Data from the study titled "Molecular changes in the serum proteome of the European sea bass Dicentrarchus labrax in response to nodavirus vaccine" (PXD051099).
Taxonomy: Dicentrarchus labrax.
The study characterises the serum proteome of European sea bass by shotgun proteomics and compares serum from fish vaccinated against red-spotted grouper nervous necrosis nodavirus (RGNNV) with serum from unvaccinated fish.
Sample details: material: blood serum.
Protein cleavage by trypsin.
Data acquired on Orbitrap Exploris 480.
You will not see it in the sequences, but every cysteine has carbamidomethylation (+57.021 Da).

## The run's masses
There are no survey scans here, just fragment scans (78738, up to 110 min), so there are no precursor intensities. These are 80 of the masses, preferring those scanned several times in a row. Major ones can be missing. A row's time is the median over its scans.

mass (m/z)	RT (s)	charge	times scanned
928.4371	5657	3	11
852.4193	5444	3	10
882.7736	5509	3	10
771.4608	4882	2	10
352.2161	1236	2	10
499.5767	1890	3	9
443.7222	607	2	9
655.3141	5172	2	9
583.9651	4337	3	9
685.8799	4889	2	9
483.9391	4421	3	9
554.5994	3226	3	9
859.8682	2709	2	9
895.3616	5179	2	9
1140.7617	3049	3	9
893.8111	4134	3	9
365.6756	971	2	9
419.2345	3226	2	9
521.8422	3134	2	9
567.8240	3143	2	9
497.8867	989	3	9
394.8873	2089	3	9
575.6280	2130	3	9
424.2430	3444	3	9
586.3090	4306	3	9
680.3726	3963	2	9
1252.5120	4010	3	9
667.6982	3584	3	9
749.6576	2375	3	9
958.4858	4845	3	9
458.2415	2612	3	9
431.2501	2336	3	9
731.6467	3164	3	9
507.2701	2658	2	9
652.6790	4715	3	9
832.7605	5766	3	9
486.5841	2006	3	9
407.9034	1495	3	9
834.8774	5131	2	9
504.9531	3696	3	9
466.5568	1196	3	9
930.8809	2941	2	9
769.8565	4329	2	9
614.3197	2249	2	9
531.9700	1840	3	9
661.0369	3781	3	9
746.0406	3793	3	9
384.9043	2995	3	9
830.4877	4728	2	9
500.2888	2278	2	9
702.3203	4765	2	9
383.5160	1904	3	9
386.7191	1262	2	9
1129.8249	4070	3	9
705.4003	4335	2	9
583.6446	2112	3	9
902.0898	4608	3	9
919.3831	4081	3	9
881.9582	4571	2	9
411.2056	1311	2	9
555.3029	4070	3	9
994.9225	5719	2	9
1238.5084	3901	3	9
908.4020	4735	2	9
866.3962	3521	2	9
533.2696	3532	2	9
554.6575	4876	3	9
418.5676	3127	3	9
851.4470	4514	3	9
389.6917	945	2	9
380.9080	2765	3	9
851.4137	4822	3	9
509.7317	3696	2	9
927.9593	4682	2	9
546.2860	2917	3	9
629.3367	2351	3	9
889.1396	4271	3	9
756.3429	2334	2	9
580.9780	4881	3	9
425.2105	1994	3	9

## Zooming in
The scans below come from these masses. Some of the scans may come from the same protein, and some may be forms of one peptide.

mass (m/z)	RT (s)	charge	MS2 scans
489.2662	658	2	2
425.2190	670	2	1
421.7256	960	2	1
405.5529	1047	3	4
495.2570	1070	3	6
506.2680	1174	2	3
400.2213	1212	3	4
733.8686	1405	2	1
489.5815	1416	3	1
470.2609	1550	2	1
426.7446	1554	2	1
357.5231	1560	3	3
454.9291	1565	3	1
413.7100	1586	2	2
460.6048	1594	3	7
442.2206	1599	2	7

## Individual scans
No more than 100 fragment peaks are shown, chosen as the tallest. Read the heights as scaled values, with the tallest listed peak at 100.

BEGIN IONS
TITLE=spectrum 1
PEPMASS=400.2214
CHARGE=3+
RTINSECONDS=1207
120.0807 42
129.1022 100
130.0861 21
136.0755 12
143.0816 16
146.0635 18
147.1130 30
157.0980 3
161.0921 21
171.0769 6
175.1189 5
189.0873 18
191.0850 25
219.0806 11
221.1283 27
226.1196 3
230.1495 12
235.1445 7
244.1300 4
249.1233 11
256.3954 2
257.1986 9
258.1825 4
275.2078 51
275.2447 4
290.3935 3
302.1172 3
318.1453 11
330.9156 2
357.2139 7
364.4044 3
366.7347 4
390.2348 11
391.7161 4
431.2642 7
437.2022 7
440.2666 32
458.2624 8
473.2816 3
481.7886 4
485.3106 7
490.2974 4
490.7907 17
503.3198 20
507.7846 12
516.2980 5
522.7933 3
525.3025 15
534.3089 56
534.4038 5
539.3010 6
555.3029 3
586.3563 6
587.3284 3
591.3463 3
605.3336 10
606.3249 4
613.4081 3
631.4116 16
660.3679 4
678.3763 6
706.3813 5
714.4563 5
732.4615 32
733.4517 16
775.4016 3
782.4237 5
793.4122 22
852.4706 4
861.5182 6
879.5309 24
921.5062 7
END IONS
Proposed peptides:
#1 MSTFTKLDKK (confidence 0.99)
From: Alpha-2-macroglobulin (LOC127362165, A0A8P4G730)
Fragment matches:
129.1022	y1-H2O+
534.3089	y9++
275.2078	y2+
120.0807	imm. F
732.4615	y6+
440.2666	y7++
147.1130	y1+
221.1283	internal-TF-CO
191.0850	a2+
879.5309	y7+
161.0921	internal-ST-CO
130.0861	y1-NH3+
503.3198	y4+
189.0873	internal-ST
490.7907	y8++
631.4116	y5+
525.3025	y9-H2O++
230.1495	internal-TK
390.2348	y3+
219.0806	b2+
249.1233	internal-TF
257.1986	y2-H2O+
458.2624	internal-TKLD
357.2139	internal-KLD
431.2642	y7-H2O++
485.3106	y4-H2O+
437.2022	internal-STFT
171.0769	internal-ST-H2O
861.5182	y7-H2O+
714.4563	y6-H2O+
481.7886	y8-H2O++
258.1825	y2-NH3+
366.7347	y6++
244.1300	internal-DK
302.1172	b3-H2O+
613.4081	y5-H2O+

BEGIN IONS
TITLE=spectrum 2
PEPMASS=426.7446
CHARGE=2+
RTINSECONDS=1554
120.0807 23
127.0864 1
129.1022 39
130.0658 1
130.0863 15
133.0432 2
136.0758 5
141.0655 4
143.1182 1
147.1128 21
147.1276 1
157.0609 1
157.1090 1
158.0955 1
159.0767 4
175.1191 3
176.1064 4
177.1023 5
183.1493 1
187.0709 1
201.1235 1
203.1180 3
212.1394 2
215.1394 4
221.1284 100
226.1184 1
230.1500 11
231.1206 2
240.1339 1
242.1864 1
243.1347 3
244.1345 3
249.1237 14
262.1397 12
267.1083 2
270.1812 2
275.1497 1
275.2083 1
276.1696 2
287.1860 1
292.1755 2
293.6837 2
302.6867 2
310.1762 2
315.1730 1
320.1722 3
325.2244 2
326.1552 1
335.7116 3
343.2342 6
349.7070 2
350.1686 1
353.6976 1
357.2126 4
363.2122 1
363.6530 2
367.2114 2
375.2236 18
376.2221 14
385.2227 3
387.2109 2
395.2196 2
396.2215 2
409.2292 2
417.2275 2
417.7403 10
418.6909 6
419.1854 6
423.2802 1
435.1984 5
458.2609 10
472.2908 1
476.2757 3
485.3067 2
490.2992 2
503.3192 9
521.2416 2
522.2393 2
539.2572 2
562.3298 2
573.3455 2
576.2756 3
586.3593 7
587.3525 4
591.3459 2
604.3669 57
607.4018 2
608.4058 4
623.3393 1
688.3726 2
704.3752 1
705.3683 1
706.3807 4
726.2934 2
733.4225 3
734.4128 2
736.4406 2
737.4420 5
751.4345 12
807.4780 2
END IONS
Proposed peptides:
#1 TFTKLDK (confidence 0.99)
From: Alpha-2-macroglobulin (LOC127362165, A0A8P4G730)
Fragment matches:
221.1284	a2+
604.3669	y5+
129.1022	y1-H2O+
120.0807	imm. F
147.1128	y1+
375.2236	y3+
130.0863	y1-NH3+
376.2221	y6++
249.1237	b2+
751.4345	y6+
262.1397	y2+
230.1500	internal-TK
417.7403	prec-H2O++
458.2609	internal-TKLD
503.3192	y4+
586.3593	y5-H2O+
343.2342	internal-TKL
706.3807	b6+
357.2126	y3-H2O+
733.4225	y6-H2O+
325.2244	internal-TKL-H2O
212.1394	internal-TK-H2O
367.2114	y6-H2O++
734.4128	y6-NH3+
293.6837	y5-H2O++
302.6867	y5++
490.2992	internal-FTKL
485.3067	y4-H2O+
231.1206	b4-NH3++
573.3455	b5-H2O+
688.3726	b6-H2O+
591.3459	b5+
242.1864	internal-KL
350.1686	b3+

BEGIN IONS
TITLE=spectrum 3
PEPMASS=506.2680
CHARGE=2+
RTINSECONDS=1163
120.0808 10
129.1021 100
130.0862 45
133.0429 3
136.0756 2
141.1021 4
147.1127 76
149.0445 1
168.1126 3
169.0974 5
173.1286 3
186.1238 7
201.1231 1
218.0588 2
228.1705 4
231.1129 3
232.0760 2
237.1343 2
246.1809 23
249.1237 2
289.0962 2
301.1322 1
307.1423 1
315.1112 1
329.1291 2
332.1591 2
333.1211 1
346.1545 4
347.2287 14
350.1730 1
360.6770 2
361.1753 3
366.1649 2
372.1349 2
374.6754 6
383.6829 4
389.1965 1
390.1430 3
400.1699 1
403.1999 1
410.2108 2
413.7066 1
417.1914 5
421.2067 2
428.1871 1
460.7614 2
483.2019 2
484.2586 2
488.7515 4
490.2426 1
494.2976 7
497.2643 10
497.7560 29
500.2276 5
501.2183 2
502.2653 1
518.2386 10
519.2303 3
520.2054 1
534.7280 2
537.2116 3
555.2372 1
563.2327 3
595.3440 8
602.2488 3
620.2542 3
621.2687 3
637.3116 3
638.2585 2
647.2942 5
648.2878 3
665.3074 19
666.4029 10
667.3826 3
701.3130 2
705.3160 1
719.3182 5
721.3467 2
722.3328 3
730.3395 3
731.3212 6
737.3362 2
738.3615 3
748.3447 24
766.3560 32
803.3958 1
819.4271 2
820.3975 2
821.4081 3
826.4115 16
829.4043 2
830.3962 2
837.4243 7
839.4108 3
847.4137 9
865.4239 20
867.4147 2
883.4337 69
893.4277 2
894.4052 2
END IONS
Proposed peptides:
#1 KGCATFTVK (confidence 0.99)
From: Alpha-2-macroglobulin (LOC127362165, A0A8P4G730)
Fragment matches:
129.1021	y1-H2O+
147.1127	y1+
883.4337	y8+
130.0862	y1-NH3+
766.3560	b7+
497.7560	prec-NH3++
748.3447	b7-H2O+
246.1809	y2+
865.4239	b8+
665.3074	b6+
826.4115	y7+
347.2287	y3+
497.2643	prec-H2O++
120.0808	imm. F
518.2386	b5+
847.4137	b8-H2O+
595.3440	y5+
837.4243	a8+
186.1238	b2+
494.2976	y4+
374.6754	b7-H2O++
417.1914	b4+
647.2942	b6-H2O+
169.0974	b2-NH3+
500.2276	b5-H2O+
346.1545	b3+
383.6829	b7++
228.1705	y2-H2O+
231.1129	internal-TF-H2O
738.3615	a7+
637.3116	a6+
390.1430	internal-GCAT
168.1126	b2-H2O+
133.0429	imm. C(cam)
173.1286	internal-TV-CO
329.1291	b3-NH3+
218.0588	internal-GC
289.0962	internal-GCA
421.2067	internal-ATFT
332.1591	internal-TFT-H2O
249.1237	internal-TF
232.0760	internal-CA
389.1965	a4+
201.1231	internal-TV
490.2426	a5+
413.7066	y7++
350.1730	internal-TFT
333.1211	internal-CAT
315.1112	internal-CAT-H2O

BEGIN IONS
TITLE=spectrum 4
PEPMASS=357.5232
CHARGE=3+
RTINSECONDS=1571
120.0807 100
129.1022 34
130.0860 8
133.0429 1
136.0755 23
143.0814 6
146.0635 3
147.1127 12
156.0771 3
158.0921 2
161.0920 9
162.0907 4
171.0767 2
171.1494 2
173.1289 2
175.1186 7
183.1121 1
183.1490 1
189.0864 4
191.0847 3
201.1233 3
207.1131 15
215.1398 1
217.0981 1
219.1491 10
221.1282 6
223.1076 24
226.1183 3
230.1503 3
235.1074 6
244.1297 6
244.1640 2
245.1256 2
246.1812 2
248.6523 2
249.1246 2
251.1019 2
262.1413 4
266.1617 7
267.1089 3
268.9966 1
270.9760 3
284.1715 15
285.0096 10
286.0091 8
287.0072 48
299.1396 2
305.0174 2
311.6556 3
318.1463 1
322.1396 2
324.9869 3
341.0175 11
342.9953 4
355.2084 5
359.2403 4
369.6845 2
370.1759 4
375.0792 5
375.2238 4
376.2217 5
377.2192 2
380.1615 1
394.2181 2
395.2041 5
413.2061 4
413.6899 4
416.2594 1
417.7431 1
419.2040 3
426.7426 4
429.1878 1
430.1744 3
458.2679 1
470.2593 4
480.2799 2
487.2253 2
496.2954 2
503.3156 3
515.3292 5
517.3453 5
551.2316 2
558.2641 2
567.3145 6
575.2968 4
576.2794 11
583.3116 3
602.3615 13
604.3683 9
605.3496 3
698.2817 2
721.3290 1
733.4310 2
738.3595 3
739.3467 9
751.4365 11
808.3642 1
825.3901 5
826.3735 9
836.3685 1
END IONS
Compared with scan 1, this peptide measures about 128.09 Da lighter. The peaks in common include scan 1's y1+. Moved by the same mass: scan 1's y3+ to 262.1413 (y2+ here), y4+ to 375.2238 (y3+ here), y5+ to 503.3156 (y4+ here), y6+ to 604.3683 (y5+ here), y7+ to 751.4365 (y6+ here).
Proposed peptides:
#1 MSTFTKLDK (confidence 0.99)
From: Alpha-2-macroglobulin (LOC127362165, A0A8P4G730)
Fragment matches:
120.0807	imm. F
129.1022	y1-H2O+
147.1127	y1+
751.4365	y6+
604.3683	y5+
130.0860	y1-NH3+
244.1297	y2-H2O+
376.2217	y6++
426.7426	y7++
375.2238	y3+
262.1413	y2+
470.2593	y8++
503.3156	y4+
191.0847	a2+
377.2192	internal-FTK
733.4310	y6-H2O+
417.7431	y7-H2O++

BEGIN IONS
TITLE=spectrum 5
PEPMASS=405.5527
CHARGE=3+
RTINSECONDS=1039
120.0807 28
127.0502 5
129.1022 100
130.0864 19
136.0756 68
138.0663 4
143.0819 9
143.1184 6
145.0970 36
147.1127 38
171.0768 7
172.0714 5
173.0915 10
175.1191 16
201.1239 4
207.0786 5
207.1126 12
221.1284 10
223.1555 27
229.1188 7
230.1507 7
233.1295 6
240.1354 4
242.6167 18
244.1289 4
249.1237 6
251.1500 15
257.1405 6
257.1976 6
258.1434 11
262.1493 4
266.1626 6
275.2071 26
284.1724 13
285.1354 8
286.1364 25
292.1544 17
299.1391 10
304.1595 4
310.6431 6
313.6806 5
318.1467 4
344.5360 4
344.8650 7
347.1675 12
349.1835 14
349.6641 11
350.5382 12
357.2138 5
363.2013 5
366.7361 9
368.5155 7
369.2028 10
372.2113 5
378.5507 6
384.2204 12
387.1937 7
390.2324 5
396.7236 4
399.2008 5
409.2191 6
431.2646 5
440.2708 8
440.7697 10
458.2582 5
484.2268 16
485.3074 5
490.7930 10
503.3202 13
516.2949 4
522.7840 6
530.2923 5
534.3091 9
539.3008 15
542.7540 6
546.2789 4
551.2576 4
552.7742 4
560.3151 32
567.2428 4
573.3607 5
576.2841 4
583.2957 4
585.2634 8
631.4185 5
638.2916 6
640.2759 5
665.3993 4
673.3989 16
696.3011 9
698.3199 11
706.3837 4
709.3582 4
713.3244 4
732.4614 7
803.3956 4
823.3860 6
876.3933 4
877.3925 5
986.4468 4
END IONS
Compared with scan 1, the neutral mass is about 15.99 Da heavier. Recurring here: that scan's y3+, y4+, y5+, y6+, y6++, y7++, y8++ and y9++.
Proposed peptides:
#1 M(+15.99)STFTKLDKK (confidence 0.99)
From: Alpha-2-macroglobulin (LOC127362165, A0A8P4G730)
Fragment matches:
129.1022	y1-H2O+
147.1127	y1+
120.0807	imm. F
275.2071	y2+
130.0864	y1-NH3+
503.3202	y4+
384.2204	prec-CH4SO+++
490.7930	y8++
534.3091	y9++
366.7361	y6++
440.2708	y7++
732.4614	y6+
171.0768	b2-CH4SO+
257.1976	y2-H2O+
631.4185	y5+
390.2324	y3+
431.2646	y7-H2O++
207.0786	a2+
485.3074	y4-H2O+
Likely co-fragmented peptide: KPYNYHAYR/3 at m/z 404.54, with y1+ 175.1191, y3+ 409.2191, y4+ 546.2789, y6+ 823.3860, y7+ 986.4468

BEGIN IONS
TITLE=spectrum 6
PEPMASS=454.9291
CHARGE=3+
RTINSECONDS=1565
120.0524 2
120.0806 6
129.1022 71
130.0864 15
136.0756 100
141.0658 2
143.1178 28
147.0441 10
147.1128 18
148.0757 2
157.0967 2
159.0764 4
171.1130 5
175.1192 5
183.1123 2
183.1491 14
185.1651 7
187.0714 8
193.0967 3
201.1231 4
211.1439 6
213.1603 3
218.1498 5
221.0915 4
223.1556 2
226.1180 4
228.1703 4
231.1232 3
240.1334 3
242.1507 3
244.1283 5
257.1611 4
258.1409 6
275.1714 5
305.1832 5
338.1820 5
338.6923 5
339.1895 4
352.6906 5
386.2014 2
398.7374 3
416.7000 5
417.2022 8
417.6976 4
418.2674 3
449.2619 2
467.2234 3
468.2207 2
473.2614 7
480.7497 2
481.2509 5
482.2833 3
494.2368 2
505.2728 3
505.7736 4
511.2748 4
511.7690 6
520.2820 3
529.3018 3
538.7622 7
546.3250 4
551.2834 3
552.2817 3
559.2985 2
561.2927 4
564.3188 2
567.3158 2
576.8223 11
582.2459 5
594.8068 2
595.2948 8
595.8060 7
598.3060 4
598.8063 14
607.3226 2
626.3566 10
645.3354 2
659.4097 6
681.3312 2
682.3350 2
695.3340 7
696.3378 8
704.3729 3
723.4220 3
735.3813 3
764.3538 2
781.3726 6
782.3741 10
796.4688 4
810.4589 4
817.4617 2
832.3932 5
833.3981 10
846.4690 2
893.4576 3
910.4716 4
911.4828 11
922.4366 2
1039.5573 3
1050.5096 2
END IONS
Proposed peptides: no peptide assigned

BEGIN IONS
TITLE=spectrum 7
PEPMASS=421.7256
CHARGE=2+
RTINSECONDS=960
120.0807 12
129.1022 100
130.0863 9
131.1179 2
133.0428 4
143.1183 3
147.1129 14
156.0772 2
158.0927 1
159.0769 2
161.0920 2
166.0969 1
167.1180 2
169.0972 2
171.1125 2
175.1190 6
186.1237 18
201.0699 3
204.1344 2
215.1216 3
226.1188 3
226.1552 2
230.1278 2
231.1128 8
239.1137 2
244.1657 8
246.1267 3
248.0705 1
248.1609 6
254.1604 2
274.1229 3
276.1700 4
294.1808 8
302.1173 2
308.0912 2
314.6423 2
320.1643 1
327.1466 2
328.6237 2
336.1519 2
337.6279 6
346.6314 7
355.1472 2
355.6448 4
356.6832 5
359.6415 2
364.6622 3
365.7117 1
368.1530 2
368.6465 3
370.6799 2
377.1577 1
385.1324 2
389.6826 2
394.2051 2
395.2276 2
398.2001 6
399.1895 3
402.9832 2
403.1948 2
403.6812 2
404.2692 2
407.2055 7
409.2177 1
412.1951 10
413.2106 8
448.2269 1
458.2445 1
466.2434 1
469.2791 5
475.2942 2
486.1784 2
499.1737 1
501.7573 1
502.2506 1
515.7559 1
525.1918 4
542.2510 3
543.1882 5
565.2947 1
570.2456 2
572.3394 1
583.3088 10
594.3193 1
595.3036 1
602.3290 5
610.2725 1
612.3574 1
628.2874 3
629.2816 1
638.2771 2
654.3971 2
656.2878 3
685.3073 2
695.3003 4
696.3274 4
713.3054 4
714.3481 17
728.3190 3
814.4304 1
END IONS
Proposed peptides:
#1 KMSTFTK (confidence 0.95)
From: Alpha-2-macroglobulin (LOC127362165, A0A8P4G730)
Fragment matches:
129.1022	y1-H2O+
714.3481	y6+
147.1129	y1+
120.0807	imm. F
583.3088	y5+
130.0863	y1-NH3+
413.2106	prec-NH3++
248.1609	y2+
395.2276	y3+
448.2269	b4+
565.2947	y5-H2O+

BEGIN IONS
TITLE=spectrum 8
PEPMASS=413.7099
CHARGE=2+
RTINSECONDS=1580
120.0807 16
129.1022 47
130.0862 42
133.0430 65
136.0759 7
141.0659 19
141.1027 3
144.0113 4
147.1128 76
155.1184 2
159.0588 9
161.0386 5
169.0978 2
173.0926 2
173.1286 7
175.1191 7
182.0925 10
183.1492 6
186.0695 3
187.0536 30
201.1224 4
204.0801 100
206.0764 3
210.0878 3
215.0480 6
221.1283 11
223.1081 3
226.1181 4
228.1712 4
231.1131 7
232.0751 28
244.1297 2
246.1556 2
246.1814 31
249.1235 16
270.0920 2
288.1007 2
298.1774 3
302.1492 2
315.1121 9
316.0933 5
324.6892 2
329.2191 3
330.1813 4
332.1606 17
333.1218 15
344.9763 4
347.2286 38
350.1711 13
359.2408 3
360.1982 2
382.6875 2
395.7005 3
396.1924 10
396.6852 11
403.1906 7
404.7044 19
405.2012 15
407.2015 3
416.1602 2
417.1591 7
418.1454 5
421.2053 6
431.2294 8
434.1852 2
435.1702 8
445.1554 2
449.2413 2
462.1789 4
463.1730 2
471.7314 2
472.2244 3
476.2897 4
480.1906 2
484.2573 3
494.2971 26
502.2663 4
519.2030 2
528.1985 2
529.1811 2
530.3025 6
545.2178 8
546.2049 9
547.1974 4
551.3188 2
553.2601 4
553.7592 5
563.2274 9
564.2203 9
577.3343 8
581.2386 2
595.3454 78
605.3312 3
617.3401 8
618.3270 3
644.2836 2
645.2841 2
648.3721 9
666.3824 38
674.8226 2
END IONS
Compared with scan 3, the neutral mass is about 185.12 Da lighter. The peaks in common include that scan's y1+, y2+, y3+, y4+ and y5+. Moved by the same mass: scan 3's b4+ to 232.0751 (b2+ here), b5+ to 333.1218 (b3+ here), b6+ to 480.1906 (b4+ here), b7+ to 581.2386 (b5+ here).
Proposed peptides:
#1 CATFTVK (confidence 0.99)
From: Alpha-2-macroglobulin (LOC127362165, A0A8P4G730)
Fragment matches:
204.0801	a2+
595.3454	y5+
147.1128	y1+
133.0430	a1+
129.1022	y1-H2O+
130.0862	y1-NH3+
347.2286	y3+
666.3824	y6+
246.1814	y2+
232.0751	b2+
494.2971	y4+
404.7044	prec-H2O++
332.1606	internal-TFT-H2O
120.0807	imm. F
249.1235	internal-TF
333.1218	b3+
405.2012	prec-NH3++
350.1711	internal-TFT
221.1283	internal-TF-CO
648.3721	y6-H2O+
315.1121	b3-H2O+
563.2274	b5-H2O+
577.3343	y5-H2O+
173.1286	internal-TV-CO
231.1131	internal-TF-H2O
421.2053	internal-ATFT
476.2897	y4-H2O+
462.1789	b4-H2O+
201.1224	internal-TV
228.1712	y2-H2O+
298.1774	y5++
329.2191	y3-H2O+
324.6892	y6-H2O++
173.0926	internal-AT
449.2413	internal-TFTV
581.2386	b5+
480.1906	b4+

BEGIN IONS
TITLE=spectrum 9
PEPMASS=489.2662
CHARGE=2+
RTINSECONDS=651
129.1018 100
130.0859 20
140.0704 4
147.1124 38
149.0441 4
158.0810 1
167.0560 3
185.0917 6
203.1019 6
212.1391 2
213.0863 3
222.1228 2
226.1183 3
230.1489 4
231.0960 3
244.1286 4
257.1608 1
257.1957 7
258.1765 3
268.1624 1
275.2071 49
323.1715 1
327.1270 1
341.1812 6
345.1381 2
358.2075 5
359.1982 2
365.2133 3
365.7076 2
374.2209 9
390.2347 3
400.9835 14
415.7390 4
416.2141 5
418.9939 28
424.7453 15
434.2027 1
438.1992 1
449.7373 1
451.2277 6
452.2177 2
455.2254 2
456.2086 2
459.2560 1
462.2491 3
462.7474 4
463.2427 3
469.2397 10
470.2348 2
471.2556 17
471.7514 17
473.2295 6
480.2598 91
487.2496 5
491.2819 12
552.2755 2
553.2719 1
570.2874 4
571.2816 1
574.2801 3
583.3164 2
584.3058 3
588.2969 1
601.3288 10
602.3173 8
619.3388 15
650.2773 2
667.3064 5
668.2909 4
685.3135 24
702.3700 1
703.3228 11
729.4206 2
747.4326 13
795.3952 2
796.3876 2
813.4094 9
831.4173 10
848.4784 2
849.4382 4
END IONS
Proposed peptides:
#1 ETKQTDKK (confidence 0.99)
From: Alpha-2-macroglobulin (LOC127362165, A0A8P4G730)
Fragment matches:
129.1018	y1-H2O+
480.2598	prec-H2O++
275.2071	y2+
147.1124	y1+
685.3135	b6-H2O+
130.0859	y1-NH3+
619.3388	y5+
424.7453	y7++
747.4326	y6+
491.2819	y4+
703.3228	b6+
469.2397	b4-H2O+
601.3288	y5-H2O+
831.4173	b7+
813.4094	b7-H2O+
374.2209	y6++
602.3173	y5-NH3+
257.1957	y2-H2O+
203.1019	a2+
341.1812	b3-H2O+
487.2496	b4+
416.2141	b7++
358.2075	internal-TKQ
570.2874	b5-H2O+
230.1489	internal-TK
415.7390	y7-H2O++
244.1286	b4++
390.2347	y3+
213.0863	b2-H2O+
231.0960	b2+
365.2133	y6-H2O++
365.7076	y6-NH3++
848.4784	y7+
345.1381	internal-QTD
729.4206	y6-H2O+
212.1391	internal-TK-H2O
588.2969	b5+
257.1608	internal-KQ
459.2560	a4+
327.1270	internal-QTD-H2O

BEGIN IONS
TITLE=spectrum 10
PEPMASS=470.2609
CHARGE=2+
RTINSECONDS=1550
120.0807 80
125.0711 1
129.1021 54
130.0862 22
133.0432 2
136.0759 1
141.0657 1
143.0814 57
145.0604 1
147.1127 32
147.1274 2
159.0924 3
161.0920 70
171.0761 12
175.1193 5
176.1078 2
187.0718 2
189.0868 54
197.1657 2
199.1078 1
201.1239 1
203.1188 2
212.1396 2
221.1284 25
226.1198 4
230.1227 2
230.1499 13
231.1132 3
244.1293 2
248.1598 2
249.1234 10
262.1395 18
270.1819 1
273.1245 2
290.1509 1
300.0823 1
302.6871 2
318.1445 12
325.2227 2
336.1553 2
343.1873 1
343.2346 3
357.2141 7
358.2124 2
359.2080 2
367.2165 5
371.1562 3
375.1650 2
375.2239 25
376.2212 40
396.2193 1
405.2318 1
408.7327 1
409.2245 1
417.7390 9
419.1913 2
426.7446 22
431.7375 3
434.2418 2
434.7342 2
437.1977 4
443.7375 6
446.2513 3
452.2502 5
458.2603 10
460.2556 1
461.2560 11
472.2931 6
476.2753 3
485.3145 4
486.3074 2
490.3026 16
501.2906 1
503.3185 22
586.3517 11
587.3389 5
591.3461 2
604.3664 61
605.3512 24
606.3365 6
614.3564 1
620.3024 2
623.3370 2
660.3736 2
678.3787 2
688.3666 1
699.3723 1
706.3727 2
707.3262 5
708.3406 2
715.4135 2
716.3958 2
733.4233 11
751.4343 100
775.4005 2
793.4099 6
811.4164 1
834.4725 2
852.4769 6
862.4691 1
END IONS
Relative to scan 2, the neutral mass is about 87.03 Da heavier. Shared peaks include scan 2's y1+, y2+, y3+, y4+, y5+, y5++, y6+ and y6++. Shifted by that mass: scan 2's b2+ to 336.1553 (b3+ here), b5+ to 678.3787 (b6+ here), b6+ to 793.4099 (b7+ here).
Proposed peptides:
#1 STFTKLDK (confidence 0.99)
From: Alpha-2-macroglobulin (LOC127362165, A0A8P4G730)
Fragment matches:
751.4343	y6+
120.0807	imm. F
161.0920	a2+
604.3664	y5+
189.0868	b2+
129.1021	y1-H2O+
376.2212	y6++
147.1127	y1+
221.1284	internal-TF-CO
375.2239	y3+
426.7446	y7++
503.3185	y4+
130.0862	y1-NH3+
262.1395	y2+
490.3026	internal-FTKL
230.1499	internal-TK
318.1445	b3-H2O+
171.0761	b2-H2O+
586.3517	y5-H2O+
733.4233	y6-H2O+
461.2560	prec-H2O++
249.1234	internal-TF
458.2603	internal-TKLD
417.7390	y7-H2O++
357.2141	y3-H2O+
852.4769	y7+
793.4099	b7+
587.3389	y5-NH3+
367.2165	y6-H2O++
343.2346	internal-TKL
231.1132	internal-TF-H2O
678.3787	b6+
660.3736	b6-H2O+
244.1293	y2-H2O+
775.4005	b7-H2O+
419.1913	b4-H2O+
336.1553	b3+
212.1396	internal-TK-H2O
834.4725	y7-H2O+
302.6871	y5++
325.2227	internal-TKL-H2O

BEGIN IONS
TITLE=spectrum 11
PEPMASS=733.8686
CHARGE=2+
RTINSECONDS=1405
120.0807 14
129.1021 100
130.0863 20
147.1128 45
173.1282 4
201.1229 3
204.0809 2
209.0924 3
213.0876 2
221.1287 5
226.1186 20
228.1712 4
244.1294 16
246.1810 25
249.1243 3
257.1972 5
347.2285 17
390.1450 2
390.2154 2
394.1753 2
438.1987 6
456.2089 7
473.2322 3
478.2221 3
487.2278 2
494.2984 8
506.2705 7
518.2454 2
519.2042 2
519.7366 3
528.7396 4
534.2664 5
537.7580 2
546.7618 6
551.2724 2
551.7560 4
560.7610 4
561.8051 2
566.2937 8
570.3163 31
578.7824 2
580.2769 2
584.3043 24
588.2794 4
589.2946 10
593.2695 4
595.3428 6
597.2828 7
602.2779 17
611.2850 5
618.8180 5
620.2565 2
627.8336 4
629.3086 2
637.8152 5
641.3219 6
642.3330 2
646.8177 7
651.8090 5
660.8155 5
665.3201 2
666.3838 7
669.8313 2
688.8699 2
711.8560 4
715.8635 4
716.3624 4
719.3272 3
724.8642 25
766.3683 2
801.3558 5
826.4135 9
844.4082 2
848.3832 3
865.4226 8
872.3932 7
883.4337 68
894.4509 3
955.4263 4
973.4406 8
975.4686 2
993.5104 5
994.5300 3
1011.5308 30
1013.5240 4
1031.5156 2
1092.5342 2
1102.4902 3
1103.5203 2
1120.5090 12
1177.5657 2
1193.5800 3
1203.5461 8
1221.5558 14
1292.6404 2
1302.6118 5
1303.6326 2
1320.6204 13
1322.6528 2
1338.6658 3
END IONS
Against scan 3, the neutral mass is about 455.20 Da heavier. The peaks in common include that scan's y1+, y2+, y3+, y4+, y5+, y7+ and y8+. Moved by the same mass: scan 3's b2+ to 641.3219 (b6+ here), b3+ to 801.3558 (b7+ here), b4+ to 872.3932 (b8+ here), b5+ to 973.4406 (b9+ here), b6+ to 1120.5090 (b10+ here).
Proposed peptides:
#1 (-17.03)-QTDKKGCATFTVK (confidence 0.99)
From: Alpha-2-macroglobulin (LOC127362165, A0A8P4G730)
Fragment matches:
129.1021	y1-H2O+
883.4337	y8+
147.1128	y1+
570.3163	y10++
1011.5308	y9+
246.1810	y2+
724.8642	prec-H2O++
584.3043	b5+
130.0863	y1-NH3+
347.2285	y3+
602.2779	b11-H2O++
244.1294	internal-DK
1221.5558	b11+
120.0807	imm. F
1320.6204	b12+
1120.5090	b10+
826.4135	y7+
865.4226	y8-H2O+
973.4406	b9+
1203.5461	b11-H2O+
494.2984	y4+
566.2937	b5-H2O+
506.2705	y9++
872.3932	b8+
456.2089	b4+
666.3838	y6+
641.3219	b6+
595.3428	y5+
438.1987	b4-H2O+
651.8090	b12-H2O++
611.2850	b11++
618.8180	y11-H2O++
221.1287	internal-TF-CO
257.1972	internal-KK
993.5104	y9-H2O+
1302.6118	b12-H2O+
801.3558	b7+
660.8155	b12++
955.4263	b9-H2O+
173.1282	internal-TV-CO
551.7560	b10-H2O++
228.1712	y2-H2O+
627.8336	y11++
560.7610	b10++
249.1243	internal-TF
201.1229	internal-TV
1102.4902	b10-H2O+
1338.6658	y12-NH3+
478.2221	b9-H2O++
213.0876	b2+
561.8051	y10-NH3++
487.2278	b9++
390.1450	internal-GCAT

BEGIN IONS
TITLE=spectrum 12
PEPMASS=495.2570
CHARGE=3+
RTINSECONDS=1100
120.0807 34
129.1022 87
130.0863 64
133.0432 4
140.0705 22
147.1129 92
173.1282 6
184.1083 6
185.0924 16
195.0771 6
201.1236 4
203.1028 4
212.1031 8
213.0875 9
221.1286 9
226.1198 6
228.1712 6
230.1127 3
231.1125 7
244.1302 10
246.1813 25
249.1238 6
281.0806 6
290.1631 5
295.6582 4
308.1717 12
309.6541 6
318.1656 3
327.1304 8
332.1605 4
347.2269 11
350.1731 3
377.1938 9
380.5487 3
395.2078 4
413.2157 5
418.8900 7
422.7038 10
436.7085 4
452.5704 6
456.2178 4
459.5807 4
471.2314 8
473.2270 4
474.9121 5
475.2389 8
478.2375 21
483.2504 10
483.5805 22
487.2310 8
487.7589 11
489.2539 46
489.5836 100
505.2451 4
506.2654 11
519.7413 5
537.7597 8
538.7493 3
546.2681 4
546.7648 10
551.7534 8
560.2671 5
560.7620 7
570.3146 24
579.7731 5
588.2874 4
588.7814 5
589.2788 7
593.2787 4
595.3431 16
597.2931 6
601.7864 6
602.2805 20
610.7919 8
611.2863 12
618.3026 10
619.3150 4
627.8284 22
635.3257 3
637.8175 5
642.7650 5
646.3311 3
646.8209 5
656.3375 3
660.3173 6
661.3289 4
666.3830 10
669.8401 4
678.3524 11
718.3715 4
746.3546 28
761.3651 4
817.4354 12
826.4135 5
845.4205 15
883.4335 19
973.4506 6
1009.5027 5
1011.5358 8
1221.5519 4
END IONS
Relative to scan 11, this peptide measures about 17.03 Da heavier. The peaks in common include scan 11's y5+, y6+, y7+, y8+, y9+, y9++, y10++ and y11++. Shifted by that mass: that scan's b2+ to 230.1127.
Proposed peptides:
#1 QTDKKGCATFTVK (confidence 0.99)
From: Alpha-2-macroglobulin (LOC127362165, A0A8P4G730)
Fragment matches:
489.5836	prec-NH3+++
147.1129	y1+
129.1022	y1-H2O+
130.0863	y1-NH3+
489.2539	prec-H2O+++
120.0807	imm. F
246.1813	y2+
570.3146	y10++
627.8284	y11++
883.4335	y8+
595.3431	y5+
611.2863	b11-NH3++
506.2654	y9++
678.3524	y12++
347.2269	y3+
666.3830	y6+
244.1302	internal-DK
213.0875	b2-NH3+
221.1286	internal-TF-CO
610.7919	b11-H2O++
1011.5358	y9+
212.1031	b2-H2O+
327.1304	b3-H2O+
418.8900	y11+++
560.7620	b10-NH3++
231.1125	internal-TF-H2O
973.4506	b9-NH3+
660.3173	b12-H2O++
228.1712	y2-H2O+
452.5704	y12+++
173.1282	internal-TV-CO
249.1238	internal-TF
826.4135	y7+
560.2671	b10-H2O++
133.0432	imm. C(cam)
332.1605	internal-TFT-H2O
619.3150	y11-NH3++
201.1236	internal-TV
669.8401	y12-NH3++
1221.5519	b11-NH3+
350.1731	internal-TFT
230.1127	b2+
380.5487	y10+++

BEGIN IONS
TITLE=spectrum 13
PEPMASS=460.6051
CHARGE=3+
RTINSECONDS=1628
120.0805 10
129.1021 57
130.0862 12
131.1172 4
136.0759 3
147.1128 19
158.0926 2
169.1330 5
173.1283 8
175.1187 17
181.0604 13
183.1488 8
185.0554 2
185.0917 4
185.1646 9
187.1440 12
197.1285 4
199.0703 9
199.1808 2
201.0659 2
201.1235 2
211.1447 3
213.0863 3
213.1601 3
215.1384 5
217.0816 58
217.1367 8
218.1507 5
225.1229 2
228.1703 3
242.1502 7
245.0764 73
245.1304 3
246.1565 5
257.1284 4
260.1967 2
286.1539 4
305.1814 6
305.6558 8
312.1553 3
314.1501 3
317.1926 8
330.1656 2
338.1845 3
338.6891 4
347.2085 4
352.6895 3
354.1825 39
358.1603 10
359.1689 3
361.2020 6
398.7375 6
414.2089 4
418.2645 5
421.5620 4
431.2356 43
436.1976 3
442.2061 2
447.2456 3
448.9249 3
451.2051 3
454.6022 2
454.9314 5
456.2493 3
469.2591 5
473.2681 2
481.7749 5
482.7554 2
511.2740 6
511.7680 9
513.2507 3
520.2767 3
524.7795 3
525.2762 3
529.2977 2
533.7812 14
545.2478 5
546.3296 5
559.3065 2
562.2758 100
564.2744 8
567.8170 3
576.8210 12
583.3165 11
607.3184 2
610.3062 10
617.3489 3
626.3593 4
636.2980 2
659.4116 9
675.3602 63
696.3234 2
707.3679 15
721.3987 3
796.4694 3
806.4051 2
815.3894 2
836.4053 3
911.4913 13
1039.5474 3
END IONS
Proposed peptides:
#1 KVLQDHLQLSAK (confidence 0.99)
From: Alpha-2-macroglobulin (LOC127362165, A0A8P4G730)
Fragment matches:
129.1021	y1-H2O+
147.1128	y1+
911.4913	y8+
130.0862	y1-NH3+
576.8210	y10++
659.4116	y6+
511.7680	y9-NH3++
398.7375	y7++
361.2020	b6++
511.2740	y9-H2O++
305.1814	y3+
454.9314	prec-NH3+++
481.7749	b8++
218.1507	y2+
546.3296	y5+
418.2645	y4+
626.3593	y11++
520.2767	y9++
721.3987	b6+
456.2493	y8++
211.1447	b2-NH3+
447.2456	y8-H2O++
796.4694	y7+
228.1703	b2+
1039.5474	y9+
352.6895	b6-NH3++
617.3489	b11++
567.8170	y10-H2O++
473.2681	b8-NH3++
529.2977	y5-NH3+
201.1235	y2-NH3+
454.6022	prec-H2O+++

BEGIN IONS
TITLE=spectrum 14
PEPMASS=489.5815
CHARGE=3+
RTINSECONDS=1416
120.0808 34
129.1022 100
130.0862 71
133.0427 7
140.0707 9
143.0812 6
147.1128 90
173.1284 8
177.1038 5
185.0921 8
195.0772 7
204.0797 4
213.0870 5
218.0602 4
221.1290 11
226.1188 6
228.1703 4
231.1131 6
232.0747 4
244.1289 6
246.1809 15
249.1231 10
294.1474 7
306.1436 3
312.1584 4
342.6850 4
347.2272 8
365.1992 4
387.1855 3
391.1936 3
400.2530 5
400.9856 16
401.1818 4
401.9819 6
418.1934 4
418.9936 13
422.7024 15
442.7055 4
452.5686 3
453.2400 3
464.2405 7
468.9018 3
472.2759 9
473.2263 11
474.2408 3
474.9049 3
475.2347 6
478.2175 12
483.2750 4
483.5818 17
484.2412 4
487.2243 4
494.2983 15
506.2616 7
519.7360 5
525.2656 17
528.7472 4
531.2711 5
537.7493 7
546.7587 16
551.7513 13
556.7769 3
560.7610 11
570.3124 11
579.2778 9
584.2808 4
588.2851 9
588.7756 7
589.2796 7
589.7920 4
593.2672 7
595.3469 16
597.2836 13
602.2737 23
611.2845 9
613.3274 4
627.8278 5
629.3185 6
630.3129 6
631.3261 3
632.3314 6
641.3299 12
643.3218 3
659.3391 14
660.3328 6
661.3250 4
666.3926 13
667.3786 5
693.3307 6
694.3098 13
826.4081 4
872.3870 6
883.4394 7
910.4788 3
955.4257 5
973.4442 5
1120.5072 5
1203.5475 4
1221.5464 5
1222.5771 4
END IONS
The same neutral mass as scan 11, in a different charge state and at about the same time. The peaks in common include that scan's y4+, y5+, y6+, y7+, y8+, y9++, y10++ and y11++.
Proposed peptides:
#1 (-17.03)-QTDKKGCATFTVK (confidence 0.99)
From: Alpha-2-macroglobulin (LOC127362165, A0A8P4G730)
Fragment matches:
129.1022	y1-H2O+
147.1128	y1+
130.0862	y1-NH3+
120.0808	imm. F
602.2737	b11-H2O++
483.5818	prec-H2O+++
595.3469	y5+
494.2983	y4+
246.1809	y2+
551.7513	b10-H2O++
666.3926	y6+
478.2175	b9-H2O++
641.3299	b6+
221.1290	internal-TF-CO
570.3124	y10++
560.7610	b10++
249.1231	internal-TF
611.2845	b11++
185.0921	a2+
347.2272	y3+
883.4394	y8+
506.2616	y9++
195.0772	b2-H2O+
133.0427	imm. C(cam)
231.1131	internal-TF-H2O
244.1289	internal-DK
872.3870	b8+
627.8278	y11++
973.4442	b9+
955.4257	b9-H2O+
1221.5464	b11+
213.0870	b2+
1120.5072	b10+
204.0797	internal-CA-CO
228.1703	y2-H2O+
218.0602	internal-GC
1203.5475	b11-H2O+
487.2243	b9++
312.1584	b6-H2O++
232.0747	internal-CA
401.1818	b7++
826.4081	y7+
613.3274	a6+
452.5686	y12+++

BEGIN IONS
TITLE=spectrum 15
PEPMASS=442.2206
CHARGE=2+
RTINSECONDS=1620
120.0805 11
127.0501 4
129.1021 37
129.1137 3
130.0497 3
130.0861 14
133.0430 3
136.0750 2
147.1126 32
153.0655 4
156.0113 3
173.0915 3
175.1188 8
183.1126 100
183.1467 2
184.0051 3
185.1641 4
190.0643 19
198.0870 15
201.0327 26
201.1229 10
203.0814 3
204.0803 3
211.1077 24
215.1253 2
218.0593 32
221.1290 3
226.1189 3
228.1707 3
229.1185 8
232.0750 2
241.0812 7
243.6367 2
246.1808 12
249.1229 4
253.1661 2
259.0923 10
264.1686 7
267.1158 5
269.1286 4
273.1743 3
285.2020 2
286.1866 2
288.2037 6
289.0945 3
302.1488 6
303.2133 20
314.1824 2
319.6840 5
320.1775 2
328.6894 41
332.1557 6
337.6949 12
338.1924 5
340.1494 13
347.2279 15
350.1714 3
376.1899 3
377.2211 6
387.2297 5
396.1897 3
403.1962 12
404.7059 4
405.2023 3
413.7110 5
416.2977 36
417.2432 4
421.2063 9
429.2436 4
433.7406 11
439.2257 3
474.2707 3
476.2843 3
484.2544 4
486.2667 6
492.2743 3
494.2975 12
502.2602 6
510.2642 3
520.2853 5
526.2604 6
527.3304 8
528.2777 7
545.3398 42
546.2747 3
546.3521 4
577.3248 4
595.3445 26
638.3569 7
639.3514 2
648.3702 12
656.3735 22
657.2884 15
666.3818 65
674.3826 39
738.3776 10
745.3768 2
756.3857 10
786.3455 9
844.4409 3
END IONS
Compared with scan 8, this peptide measures about 57.02 Da heavier. Shared peaks include that scan's y1+, y2+, y3+, y4+, y5+ and y6+. Shifted by that mass: that scan's b2+ to 289.0945 (b3+ here).
Proposed peptides:
#1 GCATFTVK (confidence 0.99)
From: Alpha-2-macroglobulin (LOC127362165, A0A8P4G730)
Fragment matches:
666.3818	y6+
129.1021	y1-H2O+
147.1126	y1+
218.0593	b2+
595.3445	y5+
190.0643	a2+
347.2279	y3+
130.0861	y1-NH3+
648.3702	y6-H2O+
246.1808	y2+
494.2975	y4+
120.0805	imm. F
421.2063	internal-ATFT
413.7110	y7++
404.7059	y7-H2O++
133.0430	imm. C(cam)
289.0945	b3+
228.1707	y2-H2O+
350.1714	internal-TFT
476.2843	y4-H2O+

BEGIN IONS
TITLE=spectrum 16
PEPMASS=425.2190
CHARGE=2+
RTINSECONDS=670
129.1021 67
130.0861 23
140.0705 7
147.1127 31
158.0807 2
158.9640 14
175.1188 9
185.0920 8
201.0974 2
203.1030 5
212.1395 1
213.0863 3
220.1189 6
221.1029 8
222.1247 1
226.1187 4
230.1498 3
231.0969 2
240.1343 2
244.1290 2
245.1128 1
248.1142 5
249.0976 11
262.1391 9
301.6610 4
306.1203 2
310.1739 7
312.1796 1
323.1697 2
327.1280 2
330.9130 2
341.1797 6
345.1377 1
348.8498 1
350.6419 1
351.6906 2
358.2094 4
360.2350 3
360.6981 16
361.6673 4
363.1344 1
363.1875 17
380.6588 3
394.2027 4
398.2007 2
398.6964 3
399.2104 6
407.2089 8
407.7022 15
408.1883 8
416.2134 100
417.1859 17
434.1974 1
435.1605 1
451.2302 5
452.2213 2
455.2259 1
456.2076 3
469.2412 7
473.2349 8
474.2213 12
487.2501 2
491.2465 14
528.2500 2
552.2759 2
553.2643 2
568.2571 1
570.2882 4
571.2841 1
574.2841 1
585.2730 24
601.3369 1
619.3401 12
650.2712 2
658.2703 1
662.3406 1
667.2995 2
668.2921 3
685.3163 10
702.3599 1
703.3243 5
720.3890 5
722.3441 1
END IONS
Against scan 9, this peptide measures about 128.09 Da lighter. Recurring here: scan 9's b2+, b4+, b4++, b6+ and y1+. Shifted by that mass, divided by the ion's charge: that scan's y3+ to 262.1391 (y2+ here), y4+ to 363.1875 (y3+ here), y5+ to 491.2465 (y4+ here), y6+ to 619.3401 (y5+ here), y6++ to 310.1739 (y5++ here).
Proposed peptides:
#1 ETKQTDK (confidence 0.98)
From: Alpha-2-macroglobulin (LOC127362165, A0A8P4G730)
Fragment matches:
416.2134	prec-H2O++
129.1021	y1-H2O+
147.1127	y1+
130.0861	y1-NH3+
363.1875	y3+
360.6981	y6++
491.2465	y4+
619.3401	y5+
474.2213	y4-NH3+
685.3163	b6-H2O+
262.1391	y2+
473.2349	y4-H2O+
310.1739	y5++
469.2412	b4-H2O+
341.1797	b3-H2O+
703.3243	b6+
203.1030	a2+
720.3890	y6+
358.2094	internal-TKQ
570.2882	b5-H2O+
301.6610	y5-NH3++
213.0863	b2-H2O+
230.1498	internal-TK
487.2501	b4+
244.1290	b4++
351.6906	y6-H2O++
231.0969	b2+
327.1280	internal-QTD-H2O
212.1395	internal-TK-H2O
245.1128	y2-NH3+
345.1377	internal-QTD

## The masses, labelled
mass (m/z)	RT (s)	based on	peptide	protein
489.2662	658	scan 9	ETKQTDKK	Alpha-2-macroglobulin (A0A8P4G730)
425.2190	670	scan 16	ETKQTDK	Alpha-2-macroglobulin (A0A8P4G730)
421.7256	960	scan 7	KMSTFTK	Alpha-2-macroglobulin (A0A8P4G730)
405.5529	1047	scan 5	M(+15.99)STFTKLDKK	Alpha-2-macroglobulin (A0A8P4G730)
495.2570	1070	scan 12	QTDKKGCATFTVK	Alpha-2-macroglobulin (A0A8P4G730)
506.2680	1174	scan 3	KGCATFTVK	Alpha-2-macroglobulin (A0A8P4G730)
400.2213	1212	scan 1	MSTFTKLDKK	Alpha-2-macroglobulin (A0A8P4G730)
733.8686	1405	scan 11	(-17.03)-QTDKKGCATFTVK	Alpha-2-macroglobulin (A0A8P4G730)
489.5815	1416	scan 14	(-17.03)-QTDKKGCATFTVK	Alpha-2-macroglobulin (A0A8P4G730)
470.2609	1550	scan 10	STFTKLDK	Alpha-2-macroglobulin (A0A8P4G730)
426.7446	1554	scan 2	TFTKLDK	Alpha-2-macroglobulin (A0A8P4G730)
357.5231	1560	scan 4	MSTFTKLDK	Alpha-2-macroglobulin (A0A8P4G730)
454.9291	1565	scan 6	unknown	-
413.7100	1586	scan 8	CATFTVK	Alpha-2-macroglobulin (A0A8P4G730)
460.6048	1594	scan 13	KVLQDHLQLSAK	Alpha-2-macroglobulin (A0A8P4G730)
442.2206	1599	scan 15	GCATFTVK	Alpha-2-macroglobulin (A0A8P4G730)

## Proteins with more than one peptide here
- Scans 1, 2, 3, 4, 5, 7, 8, 9, 10, 11, 12, 13, 14, 15 and 16: 12 peptides of Alpha-2-macroglobulin (LOC127362165, A0A8P4G730). These scans cover residues 297-333 of its 1460 residues.